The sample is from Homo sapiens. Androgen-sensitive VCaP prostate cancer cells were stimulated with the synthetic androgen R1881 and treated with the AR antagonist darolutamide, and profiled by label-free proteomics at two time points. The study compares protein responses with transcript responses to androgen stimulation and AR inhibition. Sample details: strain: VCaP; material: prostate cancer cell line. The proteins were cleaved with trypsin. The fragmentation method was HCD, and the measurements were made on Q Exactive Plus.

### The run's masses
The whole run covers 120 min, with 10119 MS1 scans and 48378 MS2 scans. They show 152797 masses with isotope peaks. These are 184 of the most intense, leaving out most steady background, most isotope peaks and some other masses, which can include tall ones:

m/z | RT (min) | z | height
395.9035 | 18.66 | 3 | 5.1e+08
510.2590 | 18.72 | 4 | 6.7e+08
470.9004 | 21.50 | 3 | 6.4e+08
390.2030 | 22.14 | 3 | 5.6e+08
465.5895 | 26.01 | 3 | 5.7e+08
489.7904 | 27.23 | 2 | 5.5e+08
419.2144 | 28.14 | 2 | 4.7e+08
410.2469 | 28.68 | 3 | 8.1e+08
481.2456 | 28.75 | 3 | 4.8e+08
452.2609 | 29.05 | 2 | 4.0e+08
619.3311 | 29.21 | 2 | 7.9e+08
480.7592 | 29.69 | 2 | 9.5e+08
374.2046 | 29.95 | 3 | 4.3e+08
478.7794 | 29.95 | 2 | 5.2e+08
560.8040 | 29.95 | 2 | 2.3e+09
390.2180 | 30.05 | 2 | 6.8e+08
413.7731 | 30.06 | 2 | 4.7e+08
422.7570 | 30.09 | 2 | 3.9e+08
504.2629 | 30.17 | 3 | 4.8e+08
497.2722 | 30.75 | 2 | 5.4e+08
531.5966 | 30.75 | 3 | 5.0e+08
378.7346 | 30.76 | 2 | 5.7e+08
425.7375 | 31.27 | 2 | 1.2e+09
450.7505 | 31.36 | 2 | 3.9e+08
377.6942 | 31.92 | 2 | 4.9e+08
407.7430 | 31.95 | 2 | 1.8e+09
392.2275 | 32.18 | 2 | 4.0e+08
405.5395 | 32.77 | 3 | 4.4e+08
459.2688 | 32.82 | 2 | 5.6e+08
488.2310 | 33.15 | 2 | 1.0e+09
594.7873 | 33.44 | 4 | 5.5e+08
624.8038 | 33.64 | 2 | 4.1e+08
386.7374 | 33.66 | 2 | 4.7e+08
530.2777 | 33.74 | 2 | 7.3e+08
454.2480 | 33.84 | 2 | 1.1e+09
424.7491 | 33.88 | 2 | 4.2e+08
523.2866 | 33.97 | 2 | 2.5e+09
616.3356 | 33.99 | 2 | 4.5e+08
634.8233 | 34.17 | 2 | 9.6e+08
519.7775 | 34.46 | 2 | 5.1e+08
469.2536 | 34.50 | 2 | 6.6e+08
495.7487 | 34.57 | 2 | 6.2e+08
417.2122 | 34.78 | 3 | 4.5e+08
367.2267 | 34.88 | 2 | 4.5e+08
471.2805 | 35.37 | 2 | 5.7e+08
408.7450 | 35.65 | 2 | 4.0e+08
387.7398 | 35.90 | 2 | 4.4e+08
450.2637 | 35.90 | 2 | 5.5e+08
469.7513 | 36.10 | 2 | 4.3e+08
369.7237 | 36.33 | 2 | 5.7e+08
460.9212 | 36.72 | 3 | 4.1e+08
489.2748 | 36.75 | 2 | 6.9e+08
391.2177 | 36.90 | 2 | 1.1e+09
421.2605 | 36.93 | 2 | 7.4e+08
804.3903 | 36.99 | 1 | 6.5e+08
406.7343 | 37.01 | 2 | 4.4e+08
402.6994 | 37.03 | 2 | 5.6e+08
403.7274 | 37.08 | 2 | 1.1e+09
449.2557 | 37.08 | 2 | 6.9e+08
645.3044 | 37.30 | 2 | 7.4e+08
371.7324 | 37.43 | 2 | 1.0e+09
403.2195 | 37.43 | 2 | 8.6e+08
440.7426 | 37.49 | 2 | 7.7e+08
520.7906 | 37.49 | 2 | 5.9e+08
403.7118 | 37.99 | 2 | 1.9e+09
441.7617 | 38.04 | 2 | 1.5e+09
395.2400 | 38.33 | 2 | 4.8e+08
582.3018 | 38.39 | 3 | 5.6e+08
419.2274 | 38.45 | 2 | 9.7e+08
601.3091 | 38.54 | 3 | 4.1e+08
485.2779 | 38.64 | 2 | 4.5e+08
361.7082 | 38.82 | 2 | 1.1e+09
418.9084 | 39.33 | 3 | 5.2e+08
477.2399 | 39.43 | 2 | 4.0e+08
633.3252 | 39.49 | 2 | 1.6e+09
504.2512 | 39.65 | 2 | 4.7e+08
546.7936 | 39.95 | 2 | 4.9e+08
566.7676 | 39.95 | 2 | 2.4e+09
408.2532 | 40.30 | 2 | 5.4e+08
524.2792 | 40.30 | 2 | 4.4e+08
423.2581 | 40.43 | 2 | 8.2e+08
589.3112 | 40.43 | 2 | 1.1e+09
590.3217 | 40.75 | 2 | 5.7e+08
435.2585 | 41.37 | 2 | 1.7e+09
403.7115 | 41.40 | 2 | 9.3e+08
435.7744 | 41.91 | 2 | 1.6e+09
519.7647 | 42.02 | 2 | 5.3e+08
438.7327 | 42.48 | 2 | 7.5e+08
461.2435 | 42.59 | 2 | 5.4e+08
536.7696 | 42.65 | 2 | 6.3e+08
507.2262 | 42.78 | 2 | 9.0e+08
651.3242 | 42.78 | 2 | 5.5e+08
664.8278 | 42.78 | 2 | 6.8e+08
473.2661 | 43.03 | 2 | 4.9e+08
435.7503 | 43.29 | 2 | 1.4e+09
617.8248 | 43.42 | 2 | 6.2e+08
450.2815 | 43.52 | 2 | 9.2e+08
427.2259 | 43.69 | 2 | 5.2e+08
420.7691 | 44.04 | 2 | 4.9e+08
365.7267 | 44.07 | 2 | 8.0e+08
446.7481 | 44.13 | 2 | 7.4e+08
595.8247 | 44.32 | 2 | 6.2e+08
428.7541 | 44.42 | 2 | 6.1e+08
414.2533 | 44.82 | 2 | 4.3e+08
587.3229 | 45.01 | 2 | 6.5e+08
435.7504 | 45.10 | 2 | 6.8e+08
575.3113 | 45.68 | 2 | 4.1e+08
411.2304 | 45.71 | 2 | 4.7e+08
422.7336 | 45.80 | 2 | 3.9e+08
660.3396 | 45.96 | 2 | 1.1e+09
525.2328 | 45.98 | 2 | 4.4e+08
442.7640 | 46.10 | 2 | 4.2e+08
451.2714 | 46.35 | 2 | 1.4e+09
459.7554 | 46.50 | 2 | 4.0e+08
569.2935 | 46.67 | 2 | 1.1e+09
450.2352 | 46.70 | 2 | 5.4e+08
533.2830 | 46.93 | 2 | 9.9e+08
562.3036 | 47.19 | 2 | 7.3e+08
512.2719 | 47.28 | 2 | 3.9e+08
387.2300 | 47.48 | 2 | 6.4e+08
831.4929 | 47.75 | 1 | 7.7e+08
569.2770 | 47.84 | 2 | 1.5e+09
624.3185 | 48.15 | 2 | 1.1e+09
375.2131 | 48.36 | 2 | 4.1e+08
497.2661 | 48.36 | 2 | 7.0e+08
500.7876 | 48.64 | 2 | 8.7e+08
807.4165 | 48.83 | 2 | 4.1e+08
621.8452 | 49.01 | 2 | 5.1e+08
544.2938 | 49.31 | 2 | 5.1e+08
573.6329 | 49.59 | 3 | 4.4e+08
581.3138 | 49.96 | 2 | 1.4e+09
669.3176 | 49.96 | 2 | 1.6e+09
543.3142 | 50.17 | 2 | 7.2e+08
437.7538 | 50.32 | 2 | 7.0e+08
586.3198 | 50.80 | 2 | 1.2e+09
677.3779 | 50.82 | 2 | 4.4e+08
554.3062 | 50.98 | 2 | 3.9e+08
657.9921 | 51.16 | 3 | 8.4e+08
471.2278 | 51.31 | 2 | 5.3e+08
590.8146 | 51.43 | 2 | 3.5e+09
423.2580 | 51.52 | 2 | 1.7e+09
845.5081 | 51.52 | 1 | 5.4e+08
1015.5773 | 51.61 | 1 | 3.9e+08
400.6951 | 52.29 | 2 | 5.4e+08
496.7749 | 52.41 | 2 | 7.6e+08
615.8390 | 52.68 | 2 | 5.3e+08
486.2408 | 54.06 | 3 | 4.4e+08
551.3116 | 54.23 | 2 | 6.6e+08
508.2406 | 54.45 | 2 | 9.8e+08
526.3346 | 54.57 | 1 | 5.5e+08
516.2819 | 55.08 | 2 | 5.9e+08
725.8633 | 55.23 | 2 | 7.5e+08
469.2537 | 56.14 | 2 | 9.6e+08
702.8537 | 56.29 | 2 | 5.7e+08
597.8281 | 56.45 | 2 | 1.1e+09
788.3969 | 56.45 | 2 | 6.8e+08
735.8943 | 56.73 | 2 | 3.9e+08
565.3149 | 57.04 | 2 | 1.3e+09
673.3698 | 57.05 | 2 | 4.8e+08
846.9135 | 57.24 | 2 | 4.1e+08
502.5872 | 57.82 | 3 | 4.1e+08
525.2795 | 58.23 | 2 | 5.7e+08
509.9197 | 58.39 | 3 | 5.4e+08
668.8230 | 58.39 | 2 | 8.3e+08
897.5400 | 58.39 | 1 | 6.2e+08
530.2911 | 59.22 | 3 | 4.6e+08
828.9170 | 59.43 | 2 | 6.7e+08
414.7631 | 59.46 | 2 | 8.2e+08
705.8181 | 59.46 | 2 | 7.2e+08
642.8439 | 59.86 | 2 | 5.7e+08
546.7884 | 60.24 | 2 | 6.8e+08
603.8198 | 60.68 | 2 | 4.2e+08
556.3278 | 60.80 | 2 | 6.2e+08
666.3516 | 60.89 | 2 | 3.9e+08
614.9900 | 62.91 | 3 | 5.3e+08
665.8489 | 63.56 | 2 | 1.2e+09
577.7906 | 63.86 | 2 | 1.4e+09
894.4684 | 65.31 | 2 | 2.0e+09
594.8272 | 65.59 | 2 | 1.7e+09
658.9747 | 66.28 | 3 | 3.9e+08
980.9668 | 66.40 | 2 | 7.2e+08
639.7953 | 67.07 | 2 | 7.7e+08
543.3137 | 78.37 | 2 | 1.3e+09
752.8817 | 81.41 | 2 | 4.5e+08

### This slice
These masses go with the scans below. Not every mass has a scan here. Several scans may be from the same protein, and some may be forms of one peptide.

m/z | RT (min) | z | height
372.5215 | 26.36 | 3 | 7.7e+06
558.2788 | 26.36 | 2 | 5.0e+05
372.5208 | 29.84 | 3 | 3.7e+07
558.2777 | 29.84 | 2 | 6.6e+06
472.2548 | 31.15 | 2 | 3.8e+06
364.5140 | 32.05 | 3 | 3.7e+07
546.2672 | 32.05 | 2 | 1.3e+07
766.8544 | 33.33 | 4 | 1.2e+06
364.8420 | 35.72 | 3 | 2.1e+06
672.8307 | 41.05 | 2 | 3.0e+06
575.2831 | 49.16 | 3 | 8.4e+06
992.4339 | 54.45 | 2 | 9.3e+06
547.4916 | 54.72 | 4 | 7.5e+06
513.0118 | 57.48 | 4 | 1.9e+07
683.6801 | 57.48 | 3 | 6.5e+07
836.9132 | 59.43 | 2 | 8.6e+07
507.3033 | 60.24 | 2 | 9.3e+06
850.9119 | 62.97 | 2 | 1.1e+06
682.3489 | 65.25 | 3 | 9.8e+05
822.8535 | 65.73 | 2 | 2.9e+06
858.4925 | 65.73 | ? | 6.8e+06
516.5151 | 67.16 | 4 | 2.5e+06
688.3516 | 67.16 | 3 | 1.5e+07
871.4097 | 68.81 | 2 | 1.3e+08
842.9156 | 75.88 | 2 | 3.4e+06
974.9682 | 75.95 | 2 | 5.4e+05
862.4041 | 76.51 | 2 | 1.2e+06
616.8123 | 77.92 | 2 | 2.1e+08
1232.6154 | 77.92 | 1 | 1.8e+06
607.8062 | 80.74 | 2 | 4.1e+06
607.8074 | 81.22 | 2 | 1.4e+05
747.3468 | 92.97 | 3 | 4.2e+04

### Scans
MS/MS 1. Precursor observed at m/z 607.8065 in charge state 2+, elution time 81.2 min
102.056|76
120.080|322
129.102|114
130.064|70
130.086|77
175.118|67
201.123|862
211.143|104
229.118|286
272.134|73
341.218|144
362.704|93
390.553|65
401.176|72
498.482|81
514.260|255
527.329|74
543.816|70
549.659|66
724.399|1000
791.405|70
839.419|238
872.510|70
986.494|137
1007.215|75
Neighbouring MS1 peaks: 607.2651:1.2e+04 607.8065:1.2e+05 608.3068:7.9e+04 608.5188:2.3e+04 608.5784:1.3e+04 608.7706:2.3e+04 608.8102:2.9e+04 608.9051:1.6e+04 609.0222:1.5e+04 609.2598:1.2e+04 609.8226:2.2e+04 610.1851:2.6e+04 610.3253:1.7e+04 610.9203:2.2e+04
Peak identities:
175.118 → y1
272.134 → y2
401.176 → y3
514.260 → y4
724.399 → y6
362.704 → y6^2+
839.419 → y7
986.494 → y8
229.118 → b2
201.123 → a2
211.143 → internal PI
102.056 → imm E
120.080 → imm F
Match: DLFDPIIED(-18.01)R
ID confidence: fairly confident
Also possible: none found

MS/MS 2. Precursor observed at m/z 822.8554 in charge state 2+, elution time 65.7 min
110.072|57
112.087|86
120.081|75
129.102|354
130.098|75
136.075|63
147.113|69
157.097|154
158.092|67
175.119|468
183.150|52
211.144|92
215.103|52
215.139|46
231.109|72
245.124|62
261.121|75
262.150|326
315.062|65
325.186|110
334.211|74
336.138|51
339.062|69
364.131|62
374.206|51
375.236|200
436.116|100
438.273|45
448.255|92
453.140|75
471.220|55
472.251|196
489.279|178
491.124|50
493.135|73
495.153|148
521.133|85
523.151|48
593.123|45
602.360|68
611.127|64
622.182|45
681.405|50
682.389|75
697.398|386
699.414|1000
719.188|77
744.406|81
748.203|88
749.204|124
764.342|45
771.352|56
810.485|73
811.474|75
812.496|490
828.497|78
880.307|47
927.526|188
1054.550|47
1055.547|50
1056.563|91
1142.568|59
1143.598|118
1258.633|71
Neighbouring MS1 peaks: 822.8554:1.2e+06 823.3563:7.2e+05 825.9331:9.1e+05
Peak identities: none made
Match: not identified

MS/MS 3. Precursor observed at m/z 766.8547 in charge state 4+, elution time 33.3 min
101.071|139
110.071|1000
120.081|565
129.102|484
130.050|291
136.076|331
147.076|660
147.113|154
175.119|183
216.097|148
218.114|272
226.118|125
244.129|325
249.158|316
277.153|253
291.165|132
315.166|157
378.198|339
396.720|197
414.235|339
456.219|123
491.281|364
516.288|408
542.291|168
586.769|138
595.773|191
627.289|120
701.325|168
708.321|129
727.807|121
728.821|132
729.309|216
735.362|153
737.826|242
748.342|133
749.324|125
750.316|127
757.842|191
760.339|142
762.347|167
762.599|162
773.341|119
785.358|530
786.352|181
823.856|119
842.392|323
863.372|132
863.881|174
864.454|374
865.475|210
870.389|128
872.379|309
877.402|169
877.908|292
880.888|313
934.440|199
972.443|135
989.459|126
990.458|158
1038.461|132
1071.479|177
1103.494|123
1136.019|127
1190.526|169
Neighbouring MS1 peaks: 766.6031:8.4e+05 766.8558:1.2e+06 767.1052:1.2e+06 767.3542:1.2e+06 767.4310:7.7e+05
Peak identities:
147.076 → y1
218.114 → y2
456.219 → y4
627.289 → y6
785.358 → y8
737.826 → y14^2+
773.341 → y15^2+
823.856 → y16^2+
880.888 → y17^2+
244.129 → b2
315.166 → b3
414.235 → b4
542.291 → b5
842.392 → b8
989.459 → b9
1103.494 → b10
1190.526 → b11
595.773 → b11^2+
1071.479 → b20^2+
760.339 → b21^3+
130.050 → y1-NH3
728.821 → y14-H2O^2+
729.309 → y14-NH3^2+
872.379 → y17-NH3^2+
226.118 → b2-H2O
972.443 → b9-NH3
586.769 → b11-H2O^2+
762.347 → prec-NH3^4+
216.097 → internal NT
101.071 → imm Q
110.071 → imm H
120.081 → imm F
762.599 → prec-NH3^4+ M+1
990.458 → b9 M+1
Match: KDAVQQDGFNSLNTAHATENHGTGNHTAQ isolated at M+1
ID confidence: confident
Also possible: none found

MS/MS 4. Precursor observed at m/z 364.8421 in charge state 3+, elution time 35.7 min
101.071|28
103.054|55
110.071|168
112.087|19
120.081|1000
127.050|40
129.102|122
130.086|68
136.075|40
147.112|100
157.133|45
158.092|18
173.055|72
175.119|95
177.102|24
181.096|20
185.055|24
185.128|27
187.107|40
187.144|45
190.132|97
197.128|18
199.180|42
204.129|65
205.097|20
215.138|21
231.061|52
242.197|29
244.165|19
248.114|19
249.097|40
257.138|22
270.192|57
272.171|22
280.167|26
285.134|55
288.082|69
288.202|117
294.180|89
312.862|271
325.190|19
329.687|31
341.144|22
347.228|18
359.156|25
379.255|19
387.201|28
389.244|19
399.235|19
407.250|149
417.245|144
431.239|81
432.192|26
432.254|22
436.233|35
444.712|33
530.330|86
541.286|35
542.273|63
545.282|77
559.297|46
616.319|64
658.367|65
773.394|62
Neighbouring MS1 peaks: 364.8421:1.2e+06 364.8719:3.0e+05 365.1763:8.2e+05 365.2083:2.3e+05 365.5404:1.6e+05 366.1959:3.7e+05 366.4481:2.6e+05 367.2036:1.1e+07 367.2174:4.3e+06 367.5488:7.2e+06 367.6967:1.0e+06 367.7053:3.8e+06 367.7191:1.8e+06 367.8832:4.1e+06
Peak identities:
147.112 → y1
294.180 → y2
431.239 → y3
559.297 → y4
658.367 → y5
329.687 → y5^2+
773.394 → y6
387.201 → y6^2+
444.712 → y7^2+
205.097 → b2
129.102 → y1-H2O
130.086 → y1-NH3
541.286 → y4-H2O
542.273 → y4-NH3
177.102 → a2
173.055 → internal GN(+0.98)
231.061 → internal N(+0.98)D
257.138 → internal HF-CO
285.134 → internal HF
288.082 → internal GN(+0.98)D
101.071 → imm Q
110.071 → imm H
120.081 → imm F
Match: FGN(+0.98)DVQHFK
ID confidence: confident
Also possible: none found

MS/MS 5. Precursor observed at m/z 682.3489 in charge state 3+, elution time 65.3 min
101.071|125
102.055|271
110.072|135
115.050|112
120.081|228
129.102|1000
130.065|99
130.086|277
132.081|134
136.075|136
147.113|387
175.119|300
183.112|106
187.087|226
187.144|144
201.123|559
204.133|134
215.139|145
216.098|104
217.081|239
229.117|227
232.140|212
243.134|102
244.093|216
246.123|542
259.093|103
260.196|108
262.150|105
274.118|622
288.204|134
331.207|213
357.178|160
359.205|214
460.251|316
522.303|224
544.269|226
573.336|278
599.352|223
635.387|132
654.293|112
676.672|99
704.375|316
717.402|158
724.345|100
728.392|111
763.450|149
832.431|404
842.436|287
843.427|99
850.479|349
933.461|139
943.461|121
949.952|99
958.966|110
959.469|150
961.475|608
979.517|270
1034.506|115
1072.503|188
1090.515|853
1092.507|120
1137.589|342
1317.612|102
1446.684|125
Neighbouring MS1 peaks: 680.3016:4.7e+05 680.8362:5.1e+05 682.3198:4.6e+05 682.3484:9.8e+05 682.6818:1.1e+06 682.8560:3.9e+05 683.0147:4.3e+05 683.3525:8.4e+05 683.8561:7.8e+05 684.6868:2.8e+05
Peak identities:
147.113 → y1
260.196 → y2
717.402 → y6
359.205 → y6^2+
832.431 → y7
961.475 → y8
1090.515 → y9
1446.684 → y12
958.966 → y17^2+
599.352 → b6
728.392 → b7
842.436 → b8
129.102 → y1-H2O
130.086 → y1-NH3
943.461 → y8-H2O
1072.503 → y9-H2O
183.112 → b2-NH3
120.081 → b3-H2O^2+
676.672 → prec-NH3^3+
357.178 → internal IEN
101.071 → imm Q
102.055 → imm E
959.469 → y17^2+ M+1
Match: KAGTQIENIEEDFRD(-18.01)GLK
ID confidence: fairly confident
Also possible: none found

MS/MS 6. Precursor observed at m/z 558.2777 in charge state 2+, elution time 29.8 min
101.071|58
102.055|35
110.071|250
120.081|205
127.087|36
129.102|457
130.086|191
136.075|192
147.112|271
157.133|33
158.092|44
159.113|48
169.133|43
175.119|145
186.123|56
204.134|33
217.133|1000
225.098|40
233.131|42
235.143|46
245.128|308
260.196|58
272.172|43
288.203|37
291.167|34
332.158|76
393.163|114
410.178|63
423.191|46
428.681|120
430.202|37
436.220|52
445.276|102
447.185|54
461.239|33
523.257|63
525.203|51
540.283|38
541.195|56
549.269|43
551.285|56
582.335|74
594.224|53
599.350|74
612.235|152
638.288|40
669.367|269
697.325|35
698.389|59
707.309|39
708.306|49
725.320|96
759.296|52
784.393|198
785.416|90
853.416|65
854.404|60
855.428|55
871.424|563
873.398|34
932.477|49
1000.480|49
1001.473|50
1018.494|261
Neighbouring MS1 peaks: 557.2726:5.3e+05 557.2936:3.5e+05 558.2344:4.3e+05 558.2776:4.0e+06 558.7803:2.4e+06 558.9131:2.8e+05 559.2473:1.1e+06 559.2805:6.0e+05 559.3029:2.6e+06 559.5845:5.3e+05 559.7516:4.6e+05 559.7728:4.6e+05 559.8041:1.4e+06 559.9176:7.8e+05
Peak identities:
147.112 → y1
260.196 → y2
445.276 → y4
582.335 → y5
669.367 → y6
784.393 → y7
871.424 → y8
436.220 → y8^2+
1018.494 → y9
245.128 → b2
332.158 → b3
447.185 → b4
393.163 → b7^2+
428.681 → b8^2+
129.102 → y1-H2O
130.086 → y1-NH3
853.416 → y8-H2O
854.404 → y8-NH3
1000.480 → y9-H2O
1001.473 → y9-NH3
217.133 → a2
549.269 → prec-H2O^2+
225.098 → internal SH
410.178 → internal SHNA
110.071 → imm H
120.081 → imm F
Match: PFSN(+0.98)SHNALK
ID confidence: confident
Also possible: none found

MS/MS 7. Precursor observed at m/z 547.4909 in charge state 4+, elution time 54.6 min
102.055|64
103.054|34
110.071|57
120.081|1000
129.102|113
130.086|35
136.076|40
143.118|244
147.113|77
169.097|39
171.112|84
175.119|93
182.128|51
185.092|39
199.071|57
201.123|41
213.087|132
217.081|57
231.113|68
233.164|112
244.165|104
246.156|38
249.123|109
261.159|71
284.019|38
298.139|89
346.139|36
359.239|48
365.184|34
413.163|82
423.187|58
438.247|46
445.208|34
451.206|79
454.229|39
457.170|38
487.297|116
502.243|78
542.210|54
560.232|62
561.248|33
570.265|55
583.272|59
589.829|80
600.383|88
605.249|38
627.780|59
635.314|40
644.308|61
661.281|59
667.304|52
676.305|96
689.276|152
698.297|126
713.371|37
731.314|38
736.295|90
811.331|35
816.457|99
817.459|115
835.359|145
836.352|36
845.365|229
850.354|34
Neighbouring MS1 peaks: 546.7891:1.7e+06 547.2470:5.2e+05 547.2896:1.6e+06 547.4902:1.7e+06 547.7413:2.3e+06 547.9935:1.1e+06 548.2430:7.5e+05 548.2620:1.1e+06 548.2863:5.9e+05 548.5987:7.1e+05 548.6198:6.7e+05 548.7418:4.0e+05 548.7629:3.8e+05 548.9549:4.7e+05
Peak identities:
147.113 → y1
365.184 → y3
502.243 → y4
731.314 → y6
570.265 → y10^2+
627.780 → y11^2+
676.305 → y12^2+
451.206 → y12^3+
445.208 → b4
560.232 → b5
689.276 → b6
836.352 → b7
129.102 → y1-H2O
130.086 → y1-NH3
201.123 → y2-NH3
438.247 → y4-CH4SO
644.308 → y12-CH4SO^2+
667.304 → y12-H2O^2+
661.281 → a6
298.139 → internal PAE
413.163 → internal PAED
542.210 → internal PAEDE
102.055 → imm E
110.071 → imm H
120.081 → imm F
Match: FPAEDEFPDLSAHNN(+0.98)HM(+15.99)AK
ID confidence: tentative
Also possible: FPAEDEFPDLSAHN(+0.98)NHM(+15.99)AK (tentative)

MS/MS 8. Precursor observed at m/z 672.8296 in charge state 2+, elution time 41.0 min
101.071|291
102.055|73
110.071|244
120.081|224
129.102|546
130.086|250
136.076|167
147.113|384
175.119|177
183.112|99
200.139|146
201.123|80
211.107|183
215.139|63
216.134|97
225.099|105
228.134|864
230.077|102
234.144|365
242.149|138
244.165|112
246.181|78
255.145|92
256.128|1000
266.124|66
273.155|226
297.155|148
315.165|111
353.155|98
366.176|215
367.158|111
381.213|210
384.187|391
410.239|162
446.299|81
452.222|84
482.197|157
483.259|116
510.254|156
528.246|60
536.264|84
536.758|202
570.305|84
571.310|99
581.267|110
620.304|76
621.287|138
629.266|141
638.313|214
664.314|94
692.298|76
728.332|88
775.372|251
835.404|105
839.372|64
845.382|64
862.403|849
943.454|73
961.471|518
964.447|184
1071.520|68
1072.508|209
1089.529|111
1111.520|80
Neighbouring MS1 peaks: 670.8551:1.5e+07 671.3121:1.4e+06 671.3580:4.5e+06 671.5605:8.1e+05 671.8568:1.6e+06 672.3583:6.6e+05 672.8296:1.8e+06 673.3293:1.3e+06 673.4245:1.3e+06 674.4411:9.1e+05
Peak identities:
147.113 → y1
234.144 → y2
381.213 → y3
510.254 → y4
638.313 → y5
775.372 → y6
862.403 → y7
961.471 → y8
1089.529 → y9
256.128 → b2
384.187 → b3
483.259 → b4
835.404 → b7
964.447 → b8
1111.520 → b9
129.102 → y1-H2O
130.086 → y1-NH3
216.134 → y2-H2O
620.304 → y5-H2O
621.287 → y5-NH3
845.382 → y7-NH3
943.454 → y8-H2O
1071.520 → y9-H2O
1072.508 → y9-NH3
536.264 → y9-H2O^2+
536.758 → y9-NH3^2+
366.176 → b3-H2O
367.158 → b3-NH3
228.134 → a2
664.314 → prec-NH3^2+
225.099 → internal SH
242.149 → internal IQ
266.124 → internal HQ
297.155 → internal QVS-H2O
315.165 → internal QVS
353.155 → internal SHQ
452.222 → internal QVSH
482.197 → internal SHQE
101.071 → imm Q
102.055 → imm E
110.071 → imm H
120.081 → imm F
Match: (+27.99)-NIQVSHQEFSK
ID confidence: fairly confident
Also possible: none found

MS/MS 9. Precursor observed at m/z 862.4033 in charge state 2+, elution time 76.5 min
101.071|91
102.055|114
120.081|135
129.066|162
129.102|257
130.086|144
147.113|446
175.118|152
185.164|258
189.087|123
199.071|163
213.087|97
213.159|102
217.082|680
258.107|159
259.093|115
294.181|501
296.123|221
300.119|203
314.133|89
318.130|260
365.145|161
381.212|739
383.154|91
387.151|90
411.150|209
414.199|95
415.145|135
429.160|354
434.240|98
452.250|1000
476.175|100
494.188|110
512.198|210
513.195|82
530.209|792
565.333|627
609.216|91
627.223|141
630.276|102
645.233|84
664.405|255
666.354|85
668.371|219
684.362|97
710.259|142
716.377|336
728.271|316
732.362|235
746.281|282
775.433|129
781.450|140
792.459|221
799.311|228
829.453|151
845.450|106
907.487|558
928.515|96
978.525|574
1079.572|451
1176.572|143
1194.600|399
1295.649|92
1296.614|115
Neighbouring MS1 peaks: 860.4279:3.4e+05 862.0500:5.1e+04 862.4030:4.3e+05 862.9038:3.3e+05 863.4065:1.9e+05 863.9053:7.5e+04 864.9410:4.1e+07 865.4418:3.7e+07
Peak identities:
147.113 → y1
294.181 → y2
381.212 → y3
452.250 → y4
565.333 → y5
664.405 → y6
792.459 → y7
907.487 → y8
978.525 → y9
1079.572 → y10
1194.600 → y11
1295.649 → y12
314.133 → b3
429.160 → b4
530.209 → b5
645.233 → b6
746.281 → b7
129.102 → y1-H2O
130.086 → y1-NH3
434.240 → y4-H2O
775.433 → y7-NH3
213.087 → b2-H2O
296.123 → b3-H2O
411.150 → b4-H2O
512.198 → b5-H2O
627.223 → b6-H2O
728.271 → b7-H2O
799.311 → b8-H2O
102.055 → a1
185.164 → internal VI-CO
189.087 → internal DT-CO
199.071 → internal T(-18.01)D
213.159 → internal VI
217.082 → internal DT
300.119 → internal TT(-18.01)D
318.130 → internal TDT
414.199 → internal ADQV
415.145 → internal T(-18.01)DTD
101.071 → imm Q
120.081 → imm F
Match: ETT(-18.01)DTDTADQVIASFK
ID confidence: doubtful
Also possible: E(-18.01)TTDTDTADQVIASFK (doubtful); ET(-18.01)TDTDTADQVIASFK (doubtful)

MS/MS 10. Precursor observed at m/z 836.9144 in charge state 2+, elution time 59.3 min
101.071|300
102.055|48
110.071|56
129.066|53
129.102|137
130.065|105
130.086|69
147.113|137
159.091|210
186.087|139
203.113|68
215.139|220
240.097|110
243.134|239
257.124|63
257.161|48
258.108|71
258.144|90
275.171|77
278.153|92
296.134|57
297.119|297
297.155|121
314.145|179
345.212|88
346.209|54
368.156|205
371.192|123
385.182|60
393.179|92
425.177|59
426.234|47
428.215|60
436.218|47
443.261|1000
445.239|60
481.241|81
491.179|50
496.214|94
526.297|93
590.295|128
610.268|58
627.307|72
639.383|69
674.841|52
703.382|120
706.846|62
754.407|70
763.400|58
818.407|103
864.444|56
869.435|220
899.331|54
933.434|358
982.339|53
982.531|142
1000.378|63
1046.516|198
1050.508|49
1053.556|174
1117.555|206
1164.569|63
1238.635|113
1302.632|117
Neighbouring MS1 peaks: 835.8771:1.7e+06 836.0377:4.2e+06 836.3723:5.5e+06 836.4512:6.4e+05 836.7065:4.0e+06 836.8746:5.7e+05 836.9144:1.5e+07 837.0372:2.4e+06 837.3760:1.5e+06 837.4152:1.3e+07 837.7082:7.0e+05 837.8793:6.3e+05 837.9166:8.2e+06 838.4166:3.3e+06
Peak identities:
147.113 → y1
275.171 → y2
346.209 → y3
443.261 → y4
590.295 → y5
703.382 → y6
818.407 → y7
933.434 → y8
1046.516 → y9
1117.555 → y10
1302.632 → y12
243.134 → b2
371.192 → b3
428.215 → b4
627.307 → b6
129.102 → y1-H2O
130.086 → y1-NH3
257.161 → y2-H2O
258.144 → y2-NH3
426.234 → y4-NH3
526.297 → y5-CH4SO
639.383 → y6-CH4SO
754.407 → y7-CH4SO
869.435 → y8-CH4SO
1053.556 → y10-CH4SO
1238.635 → y12-CH4SO
706.846 → y13-H2O^2+
215.139 → a2
186.087 → internal QG
240.097 → internal EQ-H2O
257.124 → internal GQA
258.108 → internal EQ
297.155 → internal PAQ
314.145 → internal QGQ
385.182 → internal QGQA
491.179 → internal DDLM(+15.99)
101.071 → imm Q
102.055 → imm E
Match: LEQGQAIDDLM(+15.99)PAQK
ID confidence: confident
Also possible: none found

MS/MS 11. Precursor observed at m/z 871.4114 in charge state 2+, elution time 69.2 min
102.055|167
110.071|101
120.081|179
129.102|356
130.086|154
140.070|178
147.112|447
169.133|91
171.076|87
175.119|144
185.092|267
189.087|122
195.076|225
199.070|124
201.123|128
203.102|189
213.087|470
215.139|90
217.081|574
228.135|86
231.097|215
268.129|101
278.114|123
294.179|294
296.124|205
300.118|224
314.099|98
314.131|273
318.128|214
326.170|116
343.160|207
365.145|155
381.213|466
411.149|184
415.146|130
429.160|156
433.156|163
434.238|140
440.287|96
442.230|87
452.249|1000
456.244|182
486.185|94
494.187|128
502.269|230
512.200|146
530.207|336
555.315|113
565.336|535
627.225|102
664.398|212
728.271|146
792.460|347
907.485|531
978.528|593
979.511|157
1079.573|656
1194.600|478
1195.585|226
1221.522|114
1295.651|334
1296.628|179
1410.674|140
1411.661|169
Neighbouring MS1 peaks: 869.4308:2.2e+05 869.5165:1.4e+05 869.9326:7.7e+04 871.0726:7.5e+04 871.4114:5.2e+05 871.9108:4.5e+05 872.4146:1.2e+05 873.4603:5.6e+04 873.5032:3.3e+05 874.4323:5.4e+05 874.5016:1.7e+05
Peak identities:
147.112 → y1
294.179 → y2
381.213 → y3
452.249 → y4
565.336 → y5
664.398 → y6
792.460 → y7
907.485 → y8
978.528 → y9
1079.573 → y10
1194.600 → y11
1295.651 → y12
1410.674 → y13
231.097 → b2
129.102 → y1-H2O
130.086 → y1-NH3
434.238 → y4-H2O
213.087 → b2-H2O
314.131 → b3-H2O
429.160 → b4-H2O
530.207 → b5-H2O
102.055 → a1
203.102 → a2
189.087 → internal TD-CO
199.070 → internal TD-H2O
217.081 → internal TD
228.135 → internal QV
300.118 → internal TTD-H2O
318.128 → internal TTD
343.160 → internal DQV
433.156 → internal TDTD
456.244 → internal DQVI
120.081 → imm F
Match: ETTDTDTADQVIASFK
ID confidence: confident
Also possible: none found

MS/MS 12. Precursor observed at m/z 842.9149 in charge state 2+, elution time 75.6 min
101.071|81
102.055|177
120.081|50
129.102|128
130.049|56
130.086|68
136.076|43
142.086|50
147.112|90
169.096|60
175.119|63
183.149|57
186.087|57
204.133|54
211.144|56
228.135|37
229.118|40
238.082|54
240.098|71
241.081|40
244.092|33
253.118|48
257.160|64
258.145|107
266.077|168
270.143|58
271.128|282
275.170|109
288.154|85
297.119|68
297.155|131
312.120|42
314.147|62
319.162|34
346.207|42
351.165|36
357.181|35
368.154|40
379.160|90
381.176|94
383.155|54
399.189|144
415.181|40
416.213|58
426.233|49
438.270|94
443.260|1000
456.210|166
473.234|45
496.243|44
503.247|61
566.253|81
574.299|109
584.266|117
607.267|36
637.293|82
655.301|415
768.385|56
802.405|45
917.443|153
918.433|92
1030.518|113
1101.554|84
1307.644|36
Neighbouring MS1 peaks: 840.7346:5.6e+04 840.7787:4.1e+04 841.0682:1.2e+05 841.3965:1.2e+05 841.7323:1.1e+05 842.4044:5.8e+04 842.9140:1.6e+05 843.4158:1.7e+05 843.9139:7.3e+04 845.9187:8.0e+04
Compared with scan 10, the neutral mass is about 12.00 Da heavier. Recurring here: that scan's y1, y2, y3 and y4.
Peak identities:
147.112 → y1
275.170 → y2
346.207 → y3
443.260 → y4
574.299 → y5
802.405 → y7
917.443 → y8
1030.518 → y9
1101.554 → y10
142.086 → b1
271.128 → b2
399.189 → b3
456.210 → b4
584.266 → b5
655.301 → b6
768.385 → b7
129.102 → y1-H2O
130.086 → y1-NH3
257.160 → y2-H2O
258.145 → y2-NH3
426.233 → y4-NH3
253.118 → b2-H2O
381.176 → b3-H2O
566.253 → b5-H2O
637.293 → b6-H2O
169.096 → internal PA
186.087 → internal QG
229.118 → internal ID
297.155 → internal PAQ
314.147 → internal QGQ
415.181 → internal AIDD
101.071 → imm Q
102.055 → imm E
Match: (+27.99)-LEQGQAIDDLMPAQK
ID confidence: fairly confident
Also possible: none found

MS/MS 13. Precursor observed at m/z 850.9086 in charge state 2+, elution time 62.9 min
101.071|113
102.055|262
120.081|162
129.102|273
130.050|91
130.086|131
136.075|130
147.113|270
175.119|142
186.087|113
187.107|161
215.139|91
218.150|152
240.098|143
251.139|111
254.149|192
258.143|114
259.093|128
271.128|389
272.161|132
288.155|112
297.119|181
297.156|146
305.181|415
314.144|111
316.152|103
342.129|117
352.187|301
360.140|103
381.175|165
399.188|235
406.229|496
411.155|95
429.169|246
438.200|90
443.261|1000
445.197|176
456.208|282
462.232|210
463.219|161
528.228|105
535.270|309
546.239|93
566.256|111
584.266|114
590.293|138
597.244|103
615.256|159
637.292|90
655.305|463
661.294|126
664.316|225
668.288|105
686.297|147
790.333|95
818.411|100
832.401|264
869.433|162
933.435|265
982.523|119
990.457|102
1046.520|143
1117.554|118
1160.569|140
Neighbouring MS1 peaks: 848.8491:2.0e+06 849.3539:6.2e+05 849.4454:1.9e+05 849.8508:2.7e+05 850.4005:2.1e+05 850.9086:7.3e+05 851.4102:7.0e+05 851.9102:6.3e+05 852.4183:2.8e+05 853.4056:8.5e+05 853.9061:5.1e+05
Against scan 12, the neutral mass is about 15.99 Da heavier. Recurring here: scan 12's b2, b3, b4, b5, b6, y1 and y4. Shifted by that mass: that scan's y5 to 590.293, y7 to 818.411, y8 to 933.435, y9 to 1046.520, y10 to 1117.554.
Peak identities:
147.113 → y1
443.261 → y4
590.293 → y5
818.411 → y7
933.435 → y8
1046.520 → y9
1117.554 → y10
271.128 → b2
399.188 → b3
456.208 → b4
584.266 → b5
655.305 → b6
129.102 → y1-H2O
130.086 → y1-NH3
258.143 → y2-NH3
869.433 → y8-CH4SO
982.523 → y9-CH4SO
381.175 → b3-H2O
438.200 → b4-H2O
566.256 → b5-H2O
637.292 → b6-H2O
297.156 → internal PAQ
314.144 → internal QGQ
101.071 → imm Q
102.055 → imm E
Match: (+27.99)-LEQGQAIDDLM(+15.99)PAQK
ID confidence: leaning
Also possible: none found

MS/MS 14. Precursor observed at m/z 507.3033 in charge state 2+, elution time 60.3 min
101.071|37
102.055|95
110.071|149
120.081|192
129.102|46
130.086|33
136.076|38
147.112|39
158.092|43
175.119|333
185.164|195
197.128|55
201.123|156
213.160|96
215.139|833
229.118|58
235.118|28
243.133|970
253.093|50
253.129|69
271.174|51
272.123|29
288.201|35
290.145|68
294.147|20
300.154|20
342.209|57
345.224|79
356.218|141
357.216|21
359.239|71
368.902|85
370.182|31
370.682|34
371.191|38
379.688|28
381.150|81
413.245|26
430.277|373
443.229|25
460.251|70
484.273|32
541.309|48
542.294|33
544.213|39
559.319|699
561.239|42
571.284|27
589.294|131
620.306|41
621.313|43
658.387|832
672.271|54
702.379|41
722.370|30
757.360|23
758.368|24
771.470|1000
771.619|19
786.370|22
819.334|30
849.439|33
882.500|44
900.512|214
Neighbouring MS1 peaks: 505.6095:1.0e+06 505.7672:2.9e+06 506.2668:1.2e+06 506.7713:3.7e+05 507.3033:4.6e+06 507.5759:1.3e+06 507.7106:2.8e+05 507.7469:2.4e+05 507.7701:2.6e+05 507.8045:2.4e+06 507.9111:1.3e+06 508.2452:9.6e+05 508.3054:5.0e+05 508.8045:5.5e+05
Peak identities:
175.119 → y1
288.201 → y2
359.239 → y3
430.277 → y4
559.319 → y5
658.387 → y6
771.470 → y7
900.512 → y8
243.133 → b2
356.218 → b3
158.092 → y1-NH3
271.174 → y2-NH3
342.209 → y3-NH3
541.309 → y5-H2O
542.294 → y5-NH3
882.500 → y8-H2O
215.139 → a2
185.164 → internal IV-CO
201.123 → internal VE-CO
213.160 → internal IV
229.118 → internal VE
272.123 → internal EAA
300.154 → internal VEA
371.191 → internal VEAA
102.055 → imm E
Match: LEIVEAAIR
ID confidence: confident
Also possible: none found
Looks chimeric with: DHQYQFLEDAVR, 3+, precursor 507.58. Ions: b2 253.093, y3 345.224, b3 381.150, y4 460.251, b4 544.213, y5 589.294, b5 672.271, y6 702.379

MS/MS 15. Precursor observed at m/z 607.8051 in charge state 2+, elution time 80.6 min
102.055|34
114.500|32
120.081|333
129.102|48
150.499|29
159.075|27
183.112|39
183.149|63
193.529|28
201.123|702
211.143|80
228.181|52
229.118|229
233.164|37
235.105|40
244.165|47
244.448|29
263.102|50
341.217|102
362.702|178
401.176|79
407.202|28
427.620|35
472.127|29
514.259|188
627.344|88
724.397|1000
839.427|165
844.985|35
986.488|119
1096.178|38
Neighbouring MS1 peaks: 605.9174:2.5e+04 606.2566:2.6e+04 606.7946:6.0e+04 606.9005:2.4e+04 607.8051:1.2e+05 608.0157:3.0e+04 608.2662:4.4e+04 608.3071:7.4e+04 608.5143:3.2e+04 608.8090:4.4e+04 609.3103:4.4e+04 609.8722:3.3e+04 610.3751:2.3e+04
Same precursor as scan 1. Recurring here: that scan's b2, y3, y4, y6, y6^2+, y7 and y8.
Peak identities:
401.176 → y3
514.259 → y4
627.344 → y5
724.397 → y6
362.702 → y6^2+
839.427 → y7
986.488 → y8
229.118 → b2
201.123 → a2
183.149 → internal PI-CO
211.143 → internal PI
235.105 → internal FD-CO
263.102 → internal FD
102.055 → imm E
120.081 → imm F
Match: DLFDPIIED(-18.01)R
ID confidence: leaning
Also possible: DLFDPIIE(-18.01)DR (doubtful)

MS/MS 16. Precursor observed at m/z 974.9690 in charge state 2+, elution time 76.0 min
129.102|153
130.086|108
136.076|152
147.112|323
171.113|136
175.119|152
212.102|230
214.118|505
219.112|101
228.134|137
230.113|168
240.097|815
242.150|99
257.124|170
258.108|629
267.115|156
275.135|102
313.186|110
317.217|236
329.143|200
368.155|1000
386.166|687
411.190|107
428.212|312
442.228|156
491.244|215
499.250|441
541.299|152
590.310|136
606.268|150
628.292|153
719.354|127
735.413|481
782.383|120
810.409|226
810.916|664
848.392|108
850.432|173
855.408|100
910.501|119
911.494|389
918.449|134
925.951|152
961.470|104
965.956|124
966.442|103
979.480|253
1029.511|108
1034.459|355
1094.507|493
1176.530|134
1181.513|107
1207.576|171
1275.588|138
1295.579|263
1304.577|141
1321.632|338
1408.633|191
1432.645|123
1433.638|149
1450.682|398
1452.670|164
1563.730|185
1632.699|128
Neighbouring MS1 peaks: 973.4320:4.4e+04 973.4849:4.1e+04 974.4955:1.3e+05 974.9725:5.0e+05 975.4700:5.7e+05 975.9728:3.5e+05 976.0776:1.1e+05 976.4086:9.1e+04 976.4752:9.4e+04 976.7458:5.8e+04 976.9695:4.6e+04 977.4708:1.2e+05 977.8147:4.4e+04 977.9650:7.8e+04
Peak identities:
147.112 → y1
317.217 → y3
735.413 → y6
850.432 → y7
979.480 → y8
1094.507 → y9
1207.576 → y10
1321.632 → y11
1450.682 → y12
782.383 → y13^2+
258.108 → b3
386.166 → b4
499.250 → b5
628.292 → b6
855.408 → b8
1632.699 → b14
129.102 → y1-H2O
130.086 → y1-NH3
961.470 → y8-H2O
1432.645 → y12-H2O
1433.638 → y12-NH3
240.097 → b3-H2O
368.155 → b4-H2O
230.113 → a3
965.956 → prec-H2O^2+
966.442 → prec-NH3^2+
171.113 → internal GL
228.134 → internal NI
242.150 → internal QI
Match: (+27.99)-AGTQIENIDEDFRDGLK
ID confidence: fairly confident
Also possible: none found

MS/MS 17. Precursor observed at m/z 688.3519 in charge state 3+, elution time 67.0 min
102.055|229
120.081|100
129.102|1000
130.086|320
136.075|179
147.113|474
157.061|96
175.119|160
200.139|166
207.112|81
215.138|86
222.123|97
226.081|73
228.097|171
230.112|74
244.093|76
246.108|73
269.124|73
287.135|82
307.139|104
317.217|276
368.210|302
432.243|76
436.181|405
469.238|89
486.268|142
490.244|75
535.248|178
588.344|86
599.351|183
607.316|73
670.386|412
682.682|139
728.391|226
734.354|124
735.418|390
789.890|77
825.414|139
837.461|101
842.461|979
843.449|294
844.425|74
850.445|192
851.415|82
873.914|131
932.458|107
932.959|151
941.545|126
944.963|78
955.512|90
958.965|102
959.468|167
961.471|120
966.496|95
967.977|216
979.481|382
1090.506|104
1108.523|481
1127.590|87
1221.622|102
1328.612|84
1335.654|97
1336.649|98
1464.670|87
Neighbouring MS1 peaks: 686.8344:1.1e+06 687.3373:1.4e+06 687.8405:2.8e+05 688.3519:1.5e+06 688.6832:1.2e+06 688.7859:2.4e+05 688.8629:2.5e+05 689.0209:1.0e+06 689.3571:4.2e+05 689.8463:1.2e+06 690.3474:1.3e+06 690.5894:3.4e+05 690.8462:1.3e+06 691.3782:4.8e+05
Relative to scan 5, the neutral mass is about 18.01 Da heavier. Recurring here: scan 5's b6, b7 and y1. Moved by the same mass, divided by the ion's charge: that scan's y6 to 735.418, y6^2+ to 368.210, y7 to 850.445, y8 to 979.481, y9 to 1108.523.
Peak identities:
147.113 → y1
317.217 → y3
432.243 → y4
588.344 → y5
735.418 → y6
368.210 → y6^2+
850.445 → y7
979.481 → y8
490.244 → y8^2+
1108.523 → y9
1221.622 → y10
1335.654 → y11
1464.670 → y12
932.458 → y16^2+
967.977 → y17^2+
200.139 → b2
486.268 → b5
599.351 → b6
728.391 → b7
955.512 → b9
607.316 → b11^2+
1328.612 → b12
873.914 → b15^2+
958.965 → b17^2+
129.102 → y1-H2O
130.086 → y1-NH3
961.471 → y8-H2O
1090.506 → y9-H2O
844.425 → y14-H2O^2+
959.468 → y17-NH3^2+
120.081 → b3-H2O^2+
469.238 → b5-NH3
825.414 → b8-NH3
682.682 → prec-NH3^3+
226.081 → internal EN-H2O
230.112 → internal TQ
244.093 → internal EN
269.124 → internal GTQ-H2O
287.135 → internal GTQ
102.055 → imm E
932.959 → y16^2+ M+1
1336.649 → y11 M+1
Match: KAGTQIENIEEDFRDGLK
ID confidence: confident
Also possible: none found

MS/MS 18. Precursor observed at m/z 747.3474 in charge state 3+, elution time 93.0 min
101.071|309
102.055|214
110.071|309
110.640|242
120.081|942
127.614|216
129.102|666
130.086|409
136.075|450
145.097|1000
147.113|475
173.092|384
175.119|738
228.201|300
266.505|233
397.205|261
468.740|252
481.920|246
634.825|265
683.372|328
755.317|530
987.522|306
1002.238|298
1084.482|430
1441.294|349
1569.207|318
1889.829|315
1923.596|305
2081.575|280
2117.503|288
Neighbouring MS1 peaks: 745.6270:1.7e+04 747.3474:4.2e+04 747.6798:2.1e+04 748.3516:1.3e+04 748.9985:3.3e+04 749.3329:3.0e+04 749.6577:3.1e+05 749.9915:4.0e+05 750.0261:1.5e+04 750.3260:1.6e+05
Peak identities: none made
Match: unidentified

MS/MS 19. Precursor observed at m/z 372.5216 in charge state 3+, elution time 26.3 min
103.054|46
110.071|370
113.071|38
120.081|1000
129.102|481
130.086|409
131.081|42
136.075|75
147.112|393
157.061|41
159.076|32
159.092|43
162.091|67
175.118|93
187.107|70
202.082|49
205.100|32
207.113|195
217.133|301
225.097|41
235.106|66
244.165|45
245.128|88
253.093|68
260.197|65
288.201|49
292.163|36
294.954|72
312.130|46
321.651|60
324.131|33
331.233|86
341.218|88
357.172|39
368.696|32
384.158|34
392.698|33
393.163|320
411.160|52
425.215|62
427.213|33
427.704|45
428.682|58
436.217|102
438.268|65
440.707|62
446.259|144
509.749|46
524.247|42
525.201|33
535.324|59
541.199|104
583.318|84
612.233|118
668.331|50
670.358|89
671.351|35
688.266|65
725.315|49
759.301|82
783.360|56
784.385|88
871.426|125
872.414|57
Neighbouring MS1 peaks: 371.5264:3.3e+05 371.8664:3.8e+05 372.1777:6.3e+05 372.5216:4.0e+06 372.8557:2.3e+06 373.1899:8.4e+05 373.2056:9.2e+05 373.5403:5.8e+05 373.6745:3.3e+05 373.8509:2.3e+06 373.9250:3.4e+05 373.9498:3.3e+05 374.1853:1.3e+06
Same neutral mass as scan 6, in a different charge state, but 3 min earlier. A modification may sit on another residue here, which would move the fragments between the two sites. The peaks in common include scan 6's b2, b7^2+, b8^2+, y1, y2, y8 and y8^2+.
Peak identities:
147.112 → y1
260.197 → y2
331.233 → y3
446.259 → y4
583.318 → y5
292.163 → y5^2+
392.698 → y7^2+
871.426 → y8
436.217 → y8^2+
509.749 → y9^2+
245.128 → b2
393.163 → b7^2+
428.682 → b8^2+
129.102 → y1-H2O
130.086 → y1-NH3
427.213 → y8-H2O^2+
427.704 → y8-NH3^2+
384.158 → b7-H2O^2+
217.133 → a2
202.082 → internal SN
207.113 → internal FS-CO
225.097 → internal SH
235.106 → internal FS
253.093 → internal HN(+0.98)
324.131 → internal HN(+0.98)A
411.160 → internal SHN(+0.98)A
110.071 → imm H
120.081 → imm F
Match: PFSNSHN(+0.98)ALK
ID confidence: confident
Also possible: none found

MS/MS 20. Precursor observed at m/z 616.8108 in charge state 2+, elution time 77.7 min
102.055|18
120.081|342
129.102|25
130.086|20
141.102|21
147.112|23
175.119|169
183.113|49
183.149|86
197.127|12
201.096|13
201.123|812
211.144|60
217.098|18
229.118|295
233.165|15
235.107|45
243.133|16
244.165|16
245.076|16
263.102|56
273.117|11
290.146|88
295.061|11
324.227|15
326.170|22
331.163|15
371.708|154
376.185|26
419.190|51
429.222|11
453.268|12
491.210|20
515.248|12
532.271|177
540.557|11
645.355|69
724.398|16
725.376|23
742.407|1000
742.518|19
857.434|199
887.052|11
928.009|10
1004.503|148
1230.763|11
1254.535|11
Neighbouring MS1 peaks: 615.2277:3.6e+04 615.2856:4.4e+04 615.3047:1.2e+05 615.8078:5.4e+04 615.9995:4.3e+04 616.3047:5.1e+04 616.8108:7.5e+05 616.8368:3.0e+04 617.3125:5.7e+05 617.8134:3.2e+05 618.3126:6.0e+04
Against scan 1, this peptide measures about 18.01 Da heavier. Shared peaks include that scan's b2 and y1. Shifted by that mass, divided by the ion's charge: scan 1's y2 to 290.146, y3 to 419.190, y4 to 532.271, y6 to 742.407, y6^2+ to 371.708.
Peak identities:
175.119 → y1
290.146 → y2
419.190 → y3
532.271 → y4
645.355 → y5
742.407 → y6
371.708 → y6^2+
857.434 → y7
429.222 → y7^2+
1004.503 → y8
229.118 → b2
376.185 → b3
491.210 → b4
273.117 → y2-NH3
515.248 → y4-NH3
724.398 → y6-H2O
725.376 → y6-NH3
201.123 → a2
183.149 → internal PI-CO
211.144 → internal PI
235.107 → internal FD-CO
243.133 → internal IE
245.076 → internal ED
263.102 → internal FD
324.227 → internal PII
326.170 → internal DPI
453.268 → internal PIIE
102.055 → imm E
120.081 → imm F
Match: DLFDPIIEDR
ID confidence: confident
Also possible: none found

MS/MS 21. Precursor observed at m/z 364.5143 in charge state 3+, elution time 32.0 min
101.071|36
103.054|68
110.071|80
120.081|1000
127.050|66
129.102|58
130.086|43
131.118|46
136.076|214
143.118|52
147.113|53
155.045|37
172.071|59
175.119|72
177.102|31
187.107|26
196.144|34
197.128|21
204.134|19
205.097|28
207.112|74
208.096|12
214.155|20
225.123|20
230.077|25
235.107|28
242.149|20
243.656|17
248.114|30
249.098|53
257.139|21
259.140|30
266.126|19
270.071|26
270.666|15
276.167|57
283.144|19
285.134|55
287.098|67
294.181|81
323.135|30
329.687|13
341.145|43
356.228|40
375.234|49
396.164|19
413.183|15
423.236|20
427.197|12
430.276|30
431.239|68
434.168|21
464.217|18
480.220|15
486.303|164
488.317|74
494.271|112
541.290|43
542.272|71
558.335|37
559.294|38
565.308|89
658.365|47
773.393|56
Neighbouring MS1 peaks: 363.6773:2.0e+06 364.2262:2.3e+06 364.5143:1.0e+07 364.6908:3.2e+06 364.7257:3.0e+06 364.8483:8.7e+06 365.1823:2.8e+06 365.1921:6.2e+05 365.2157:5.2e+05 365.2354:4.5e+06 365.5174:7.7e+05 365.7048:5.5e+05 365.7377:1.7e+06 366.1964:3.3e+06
Compared with scan 4, the neutral mass is about 0.98 Da lighter. Shared peaks include that scan's b2, y1, y2, y3, y4, y5, y5^2+ and y6.
Peak identities:
147.113 → y1
294.181 → y2
431.239 → y3
559.294 → y4
658.365 → y5
329.687 → y5^2+
773.393 → y6
205.097 → b2
434.168 → b4
129.102 → y1-H2O
130.086 → y1-NH3
541.290 → y4-H2O
542.272 → y4-NH3
177.102 → a2
172.071 → internal GN
230.077 → internal ND
257.139 → internal HF-CO
266.126 → internal QH
285.134 → internal HF
287.098 → internal GND
480.220 → internal DVQH
101.071 → imm Q
110.071 → imm H
120.081 → imm F
Match: FGNDVQHFK
ID confidence: confident
Also possible: none found

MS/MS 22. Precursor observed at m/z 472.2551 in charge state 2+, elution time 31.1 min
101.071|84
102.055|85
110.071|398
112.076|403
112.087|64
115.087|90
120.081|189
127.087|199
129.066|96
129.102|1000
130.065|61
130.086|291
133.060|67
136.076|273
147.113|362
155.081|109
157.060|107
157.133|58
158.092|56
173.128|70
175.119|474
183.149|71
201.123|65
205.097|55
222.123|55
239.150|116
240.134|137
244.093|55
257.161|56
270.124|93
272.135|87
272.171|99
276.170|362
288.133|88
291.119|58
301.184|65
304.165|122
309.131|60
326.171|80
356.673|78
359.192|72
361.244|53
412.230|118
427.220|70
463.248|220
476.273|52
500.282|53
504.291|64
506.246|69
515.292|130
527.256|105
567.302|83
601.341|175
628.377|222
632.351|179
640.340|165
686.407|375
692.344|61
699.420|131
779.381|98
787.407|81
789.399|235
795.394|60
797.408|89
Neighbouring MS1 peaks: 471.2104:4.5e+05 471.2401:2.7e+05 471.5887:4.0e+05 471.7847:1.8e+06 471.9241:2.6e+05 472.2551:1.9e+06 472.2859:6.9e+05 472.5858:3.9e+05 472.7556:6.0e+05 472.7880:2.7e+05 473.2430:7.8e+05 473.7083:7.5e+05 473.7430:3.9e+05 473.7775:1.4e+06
Peak identities:
147.113 → y1
359.192 → y3
515.292 → y4
628.377 → y5
129.102 → y1-H2O
130.086 → y1-NH3
567.302 → b4-H2O
779.381 → b6-H2O
102.055 → a1
288.133 → a2
463.248 → prec-H2O^2+
112.087 → imm R-NH3
Match: EWIRPDK
ID confidence: fairly confident
Also possible: none found

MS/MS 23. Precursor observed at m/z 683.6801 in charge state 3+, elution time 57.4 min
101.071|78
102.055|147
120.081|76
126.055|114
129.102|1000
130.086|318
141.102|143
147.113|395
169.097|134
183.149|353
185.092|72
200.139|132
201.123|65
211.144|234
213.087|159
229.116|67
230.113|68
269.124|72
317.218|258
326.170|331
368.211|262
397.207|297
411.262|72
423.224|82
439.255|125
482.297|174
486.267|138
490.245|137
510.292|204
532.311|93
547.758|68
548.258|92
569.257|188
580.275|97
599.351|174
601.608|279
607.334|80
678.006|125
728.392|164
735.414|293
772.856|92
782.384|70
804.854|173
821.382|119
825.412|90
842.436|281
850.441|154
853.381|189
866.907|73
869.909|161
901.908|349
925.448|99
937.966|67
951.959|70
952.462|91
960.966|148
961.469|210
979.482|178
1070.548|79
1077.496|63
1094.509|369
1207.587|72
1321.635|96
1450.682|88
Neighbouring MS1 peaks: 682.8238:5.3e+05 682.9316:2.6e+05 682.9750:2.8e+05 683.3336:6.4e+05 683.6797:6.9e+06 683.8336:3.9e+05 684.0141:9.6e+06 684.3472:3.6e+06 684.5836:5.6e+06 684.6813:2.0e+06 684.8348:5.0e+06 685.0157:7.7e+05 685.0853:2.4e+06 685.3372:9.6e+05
Against scan 16, the neutral mass is about 100.10 Da heavier. Recurring here: scan 16's y6, y7, y8, y9, y10, y11, y12 and y13^2+. Shifted by that mass: that scan's b4 to 486.267 (b5 here), b5 to 599.351 (b6 here), b6 to 728.392 (b7 here).
Peak identities:
147.113 → y1
317.218 → y3
735.414 → y6
368.211 → y6^2+
850.441 → y7
979.482 → y8
490.245 → y8^2+
1094.509 → y9
547.758 → y9^2+
1207.587 → y10
1321.635 → y11
1450.682 → y12
782.384 → y13^2+
925.448 → y16^2+
960.966 → y17^2+
200.139 → b2
486.267 → b5
599.351 → b6
728.392 → b7
842.436 → b8
1070.548 → b10
866.907 → b15^2+
951.959 → b17^2+
129.102 → y1-H2O
130.086 → y1-NH3
961.469 → y8-H2O
952.462 → y17-NH3^2+
120.081 → b3-H2O^2+
825.412 → b8-NH3
678.006 → prec-NH3^3+
201.123 → internal ID-CO
229.116 → internal ID
230.113 → internal TQ
101.071 → imm Q
102.055 → imm E
548.258 → y9^2+ M+1
Match: KAGTQIENIDEDFRDGLK
ID confidence: confident
Also possible: none found

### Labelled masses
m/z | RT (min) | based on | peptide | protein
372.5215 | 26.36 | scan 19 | PFSNSHN(+0.98)ALK | CKB
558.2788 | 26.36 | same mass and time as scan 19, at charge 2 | PFSNSHN(+0.98)ALK | CKB
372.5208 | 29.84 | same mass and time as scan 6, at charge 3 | PFSN(+0.98)SHNALK | CKB
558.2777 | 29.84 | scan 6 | PFSN(+0.98)SHNALK | CKB
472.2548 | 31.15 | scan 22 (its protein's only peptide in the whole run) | EWIRPDK | DMAC2 (rests on one peptide)
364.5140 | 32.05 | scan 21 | FGNDVQHFK | GRB2
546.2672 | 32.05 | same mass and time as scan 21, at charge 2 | FGNDVQHFK | GRB2
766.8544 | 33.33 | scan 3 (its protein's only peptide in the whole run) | KDAVQQDGFNSLNTAHATENHGTGNHTAQ isolated at M+1 | PPP3CB (rests on one peptide)
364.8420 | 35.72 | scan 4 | FGN(+0.98)DVQHFK | GRB2
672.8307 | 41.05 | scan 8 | (+27.99)-NIQVSHQEFSK | PDCD6IP
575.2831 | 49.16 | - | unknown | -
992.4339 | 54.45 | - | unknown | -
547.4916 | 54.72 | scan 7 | FPAEDEFPDLSAHNN(+0.98)HM(+15.99)AK (site uncertain) | CKB
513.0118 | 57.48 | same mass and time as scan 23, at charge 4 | KAGTQIENIDEDFRDGLK | ACTN4
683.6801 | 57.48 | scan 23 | KAGTQIENIDEDFRDGLK | ACTN4
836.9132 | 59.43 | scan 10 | LEQGQAIDDLM(+15.99)PAQK | CKB
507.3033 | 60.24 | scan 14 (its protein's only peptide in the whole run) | LEIVEAAIR | TMEM45B (rests on one peptide)
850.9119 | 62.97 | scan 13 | (+27.99)-LEQGQAIDDLM(+15.99)PAQK (uncertain) | CKB, if the peptide is right
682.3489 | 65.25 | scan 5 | KAGTQIENIEEDFRD(-18.01)GLK | ACTN1
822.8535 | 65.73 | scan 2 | unknown | -
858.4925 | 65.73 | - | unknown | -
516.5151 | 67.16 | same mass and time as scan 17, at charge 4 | KAGTQIENIEEDFRDGLK | ACTN1
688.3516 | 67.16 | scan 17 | KAGTQIENIEEDFRDGLK | ACTN1
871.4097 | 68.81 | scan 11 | ETTDTDTADQVIASFK | ACTN4
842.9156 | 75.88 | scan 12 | (+27.99)-LEQGQAIDDLMPAQK | CKB
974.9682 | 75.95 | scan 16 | (+27.99)-AGTQIENIDEDFRDGLK | ACTN4
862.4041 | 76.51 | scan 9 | ETT(-18.01)DTDTADQVIASFK (site uncertain) | ACTN4
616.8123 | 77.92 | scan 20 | DLFDPIIEDR | CKB
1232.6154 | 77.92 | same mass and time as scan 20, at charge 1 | DLFDPIIEDR | CKB
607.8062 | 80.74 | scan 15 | DLFDPIIED(-18.01)R (site uncertain) | CKB
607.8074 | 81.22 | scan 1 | DLFDPIIED(-18.01)R | CKB
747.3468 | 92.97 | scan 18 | unknown | -

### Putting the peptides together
- Scans 1, 6, 7, 10, 12, 15, 19 and 20: 4 peptides of Creatine kinase B-type (CKB, P12277). These scans cover residues 2-11, 14-32, 87-96 and 367-381 of its 381 residues. Scan 13 may belong here too.
- Scans 9, 11, 16 and 23: 3 peptides of Alpha-actinin-4 (ACTN4, O43707). These scans cover residues 66-83 and 838-853 of its 911 residues.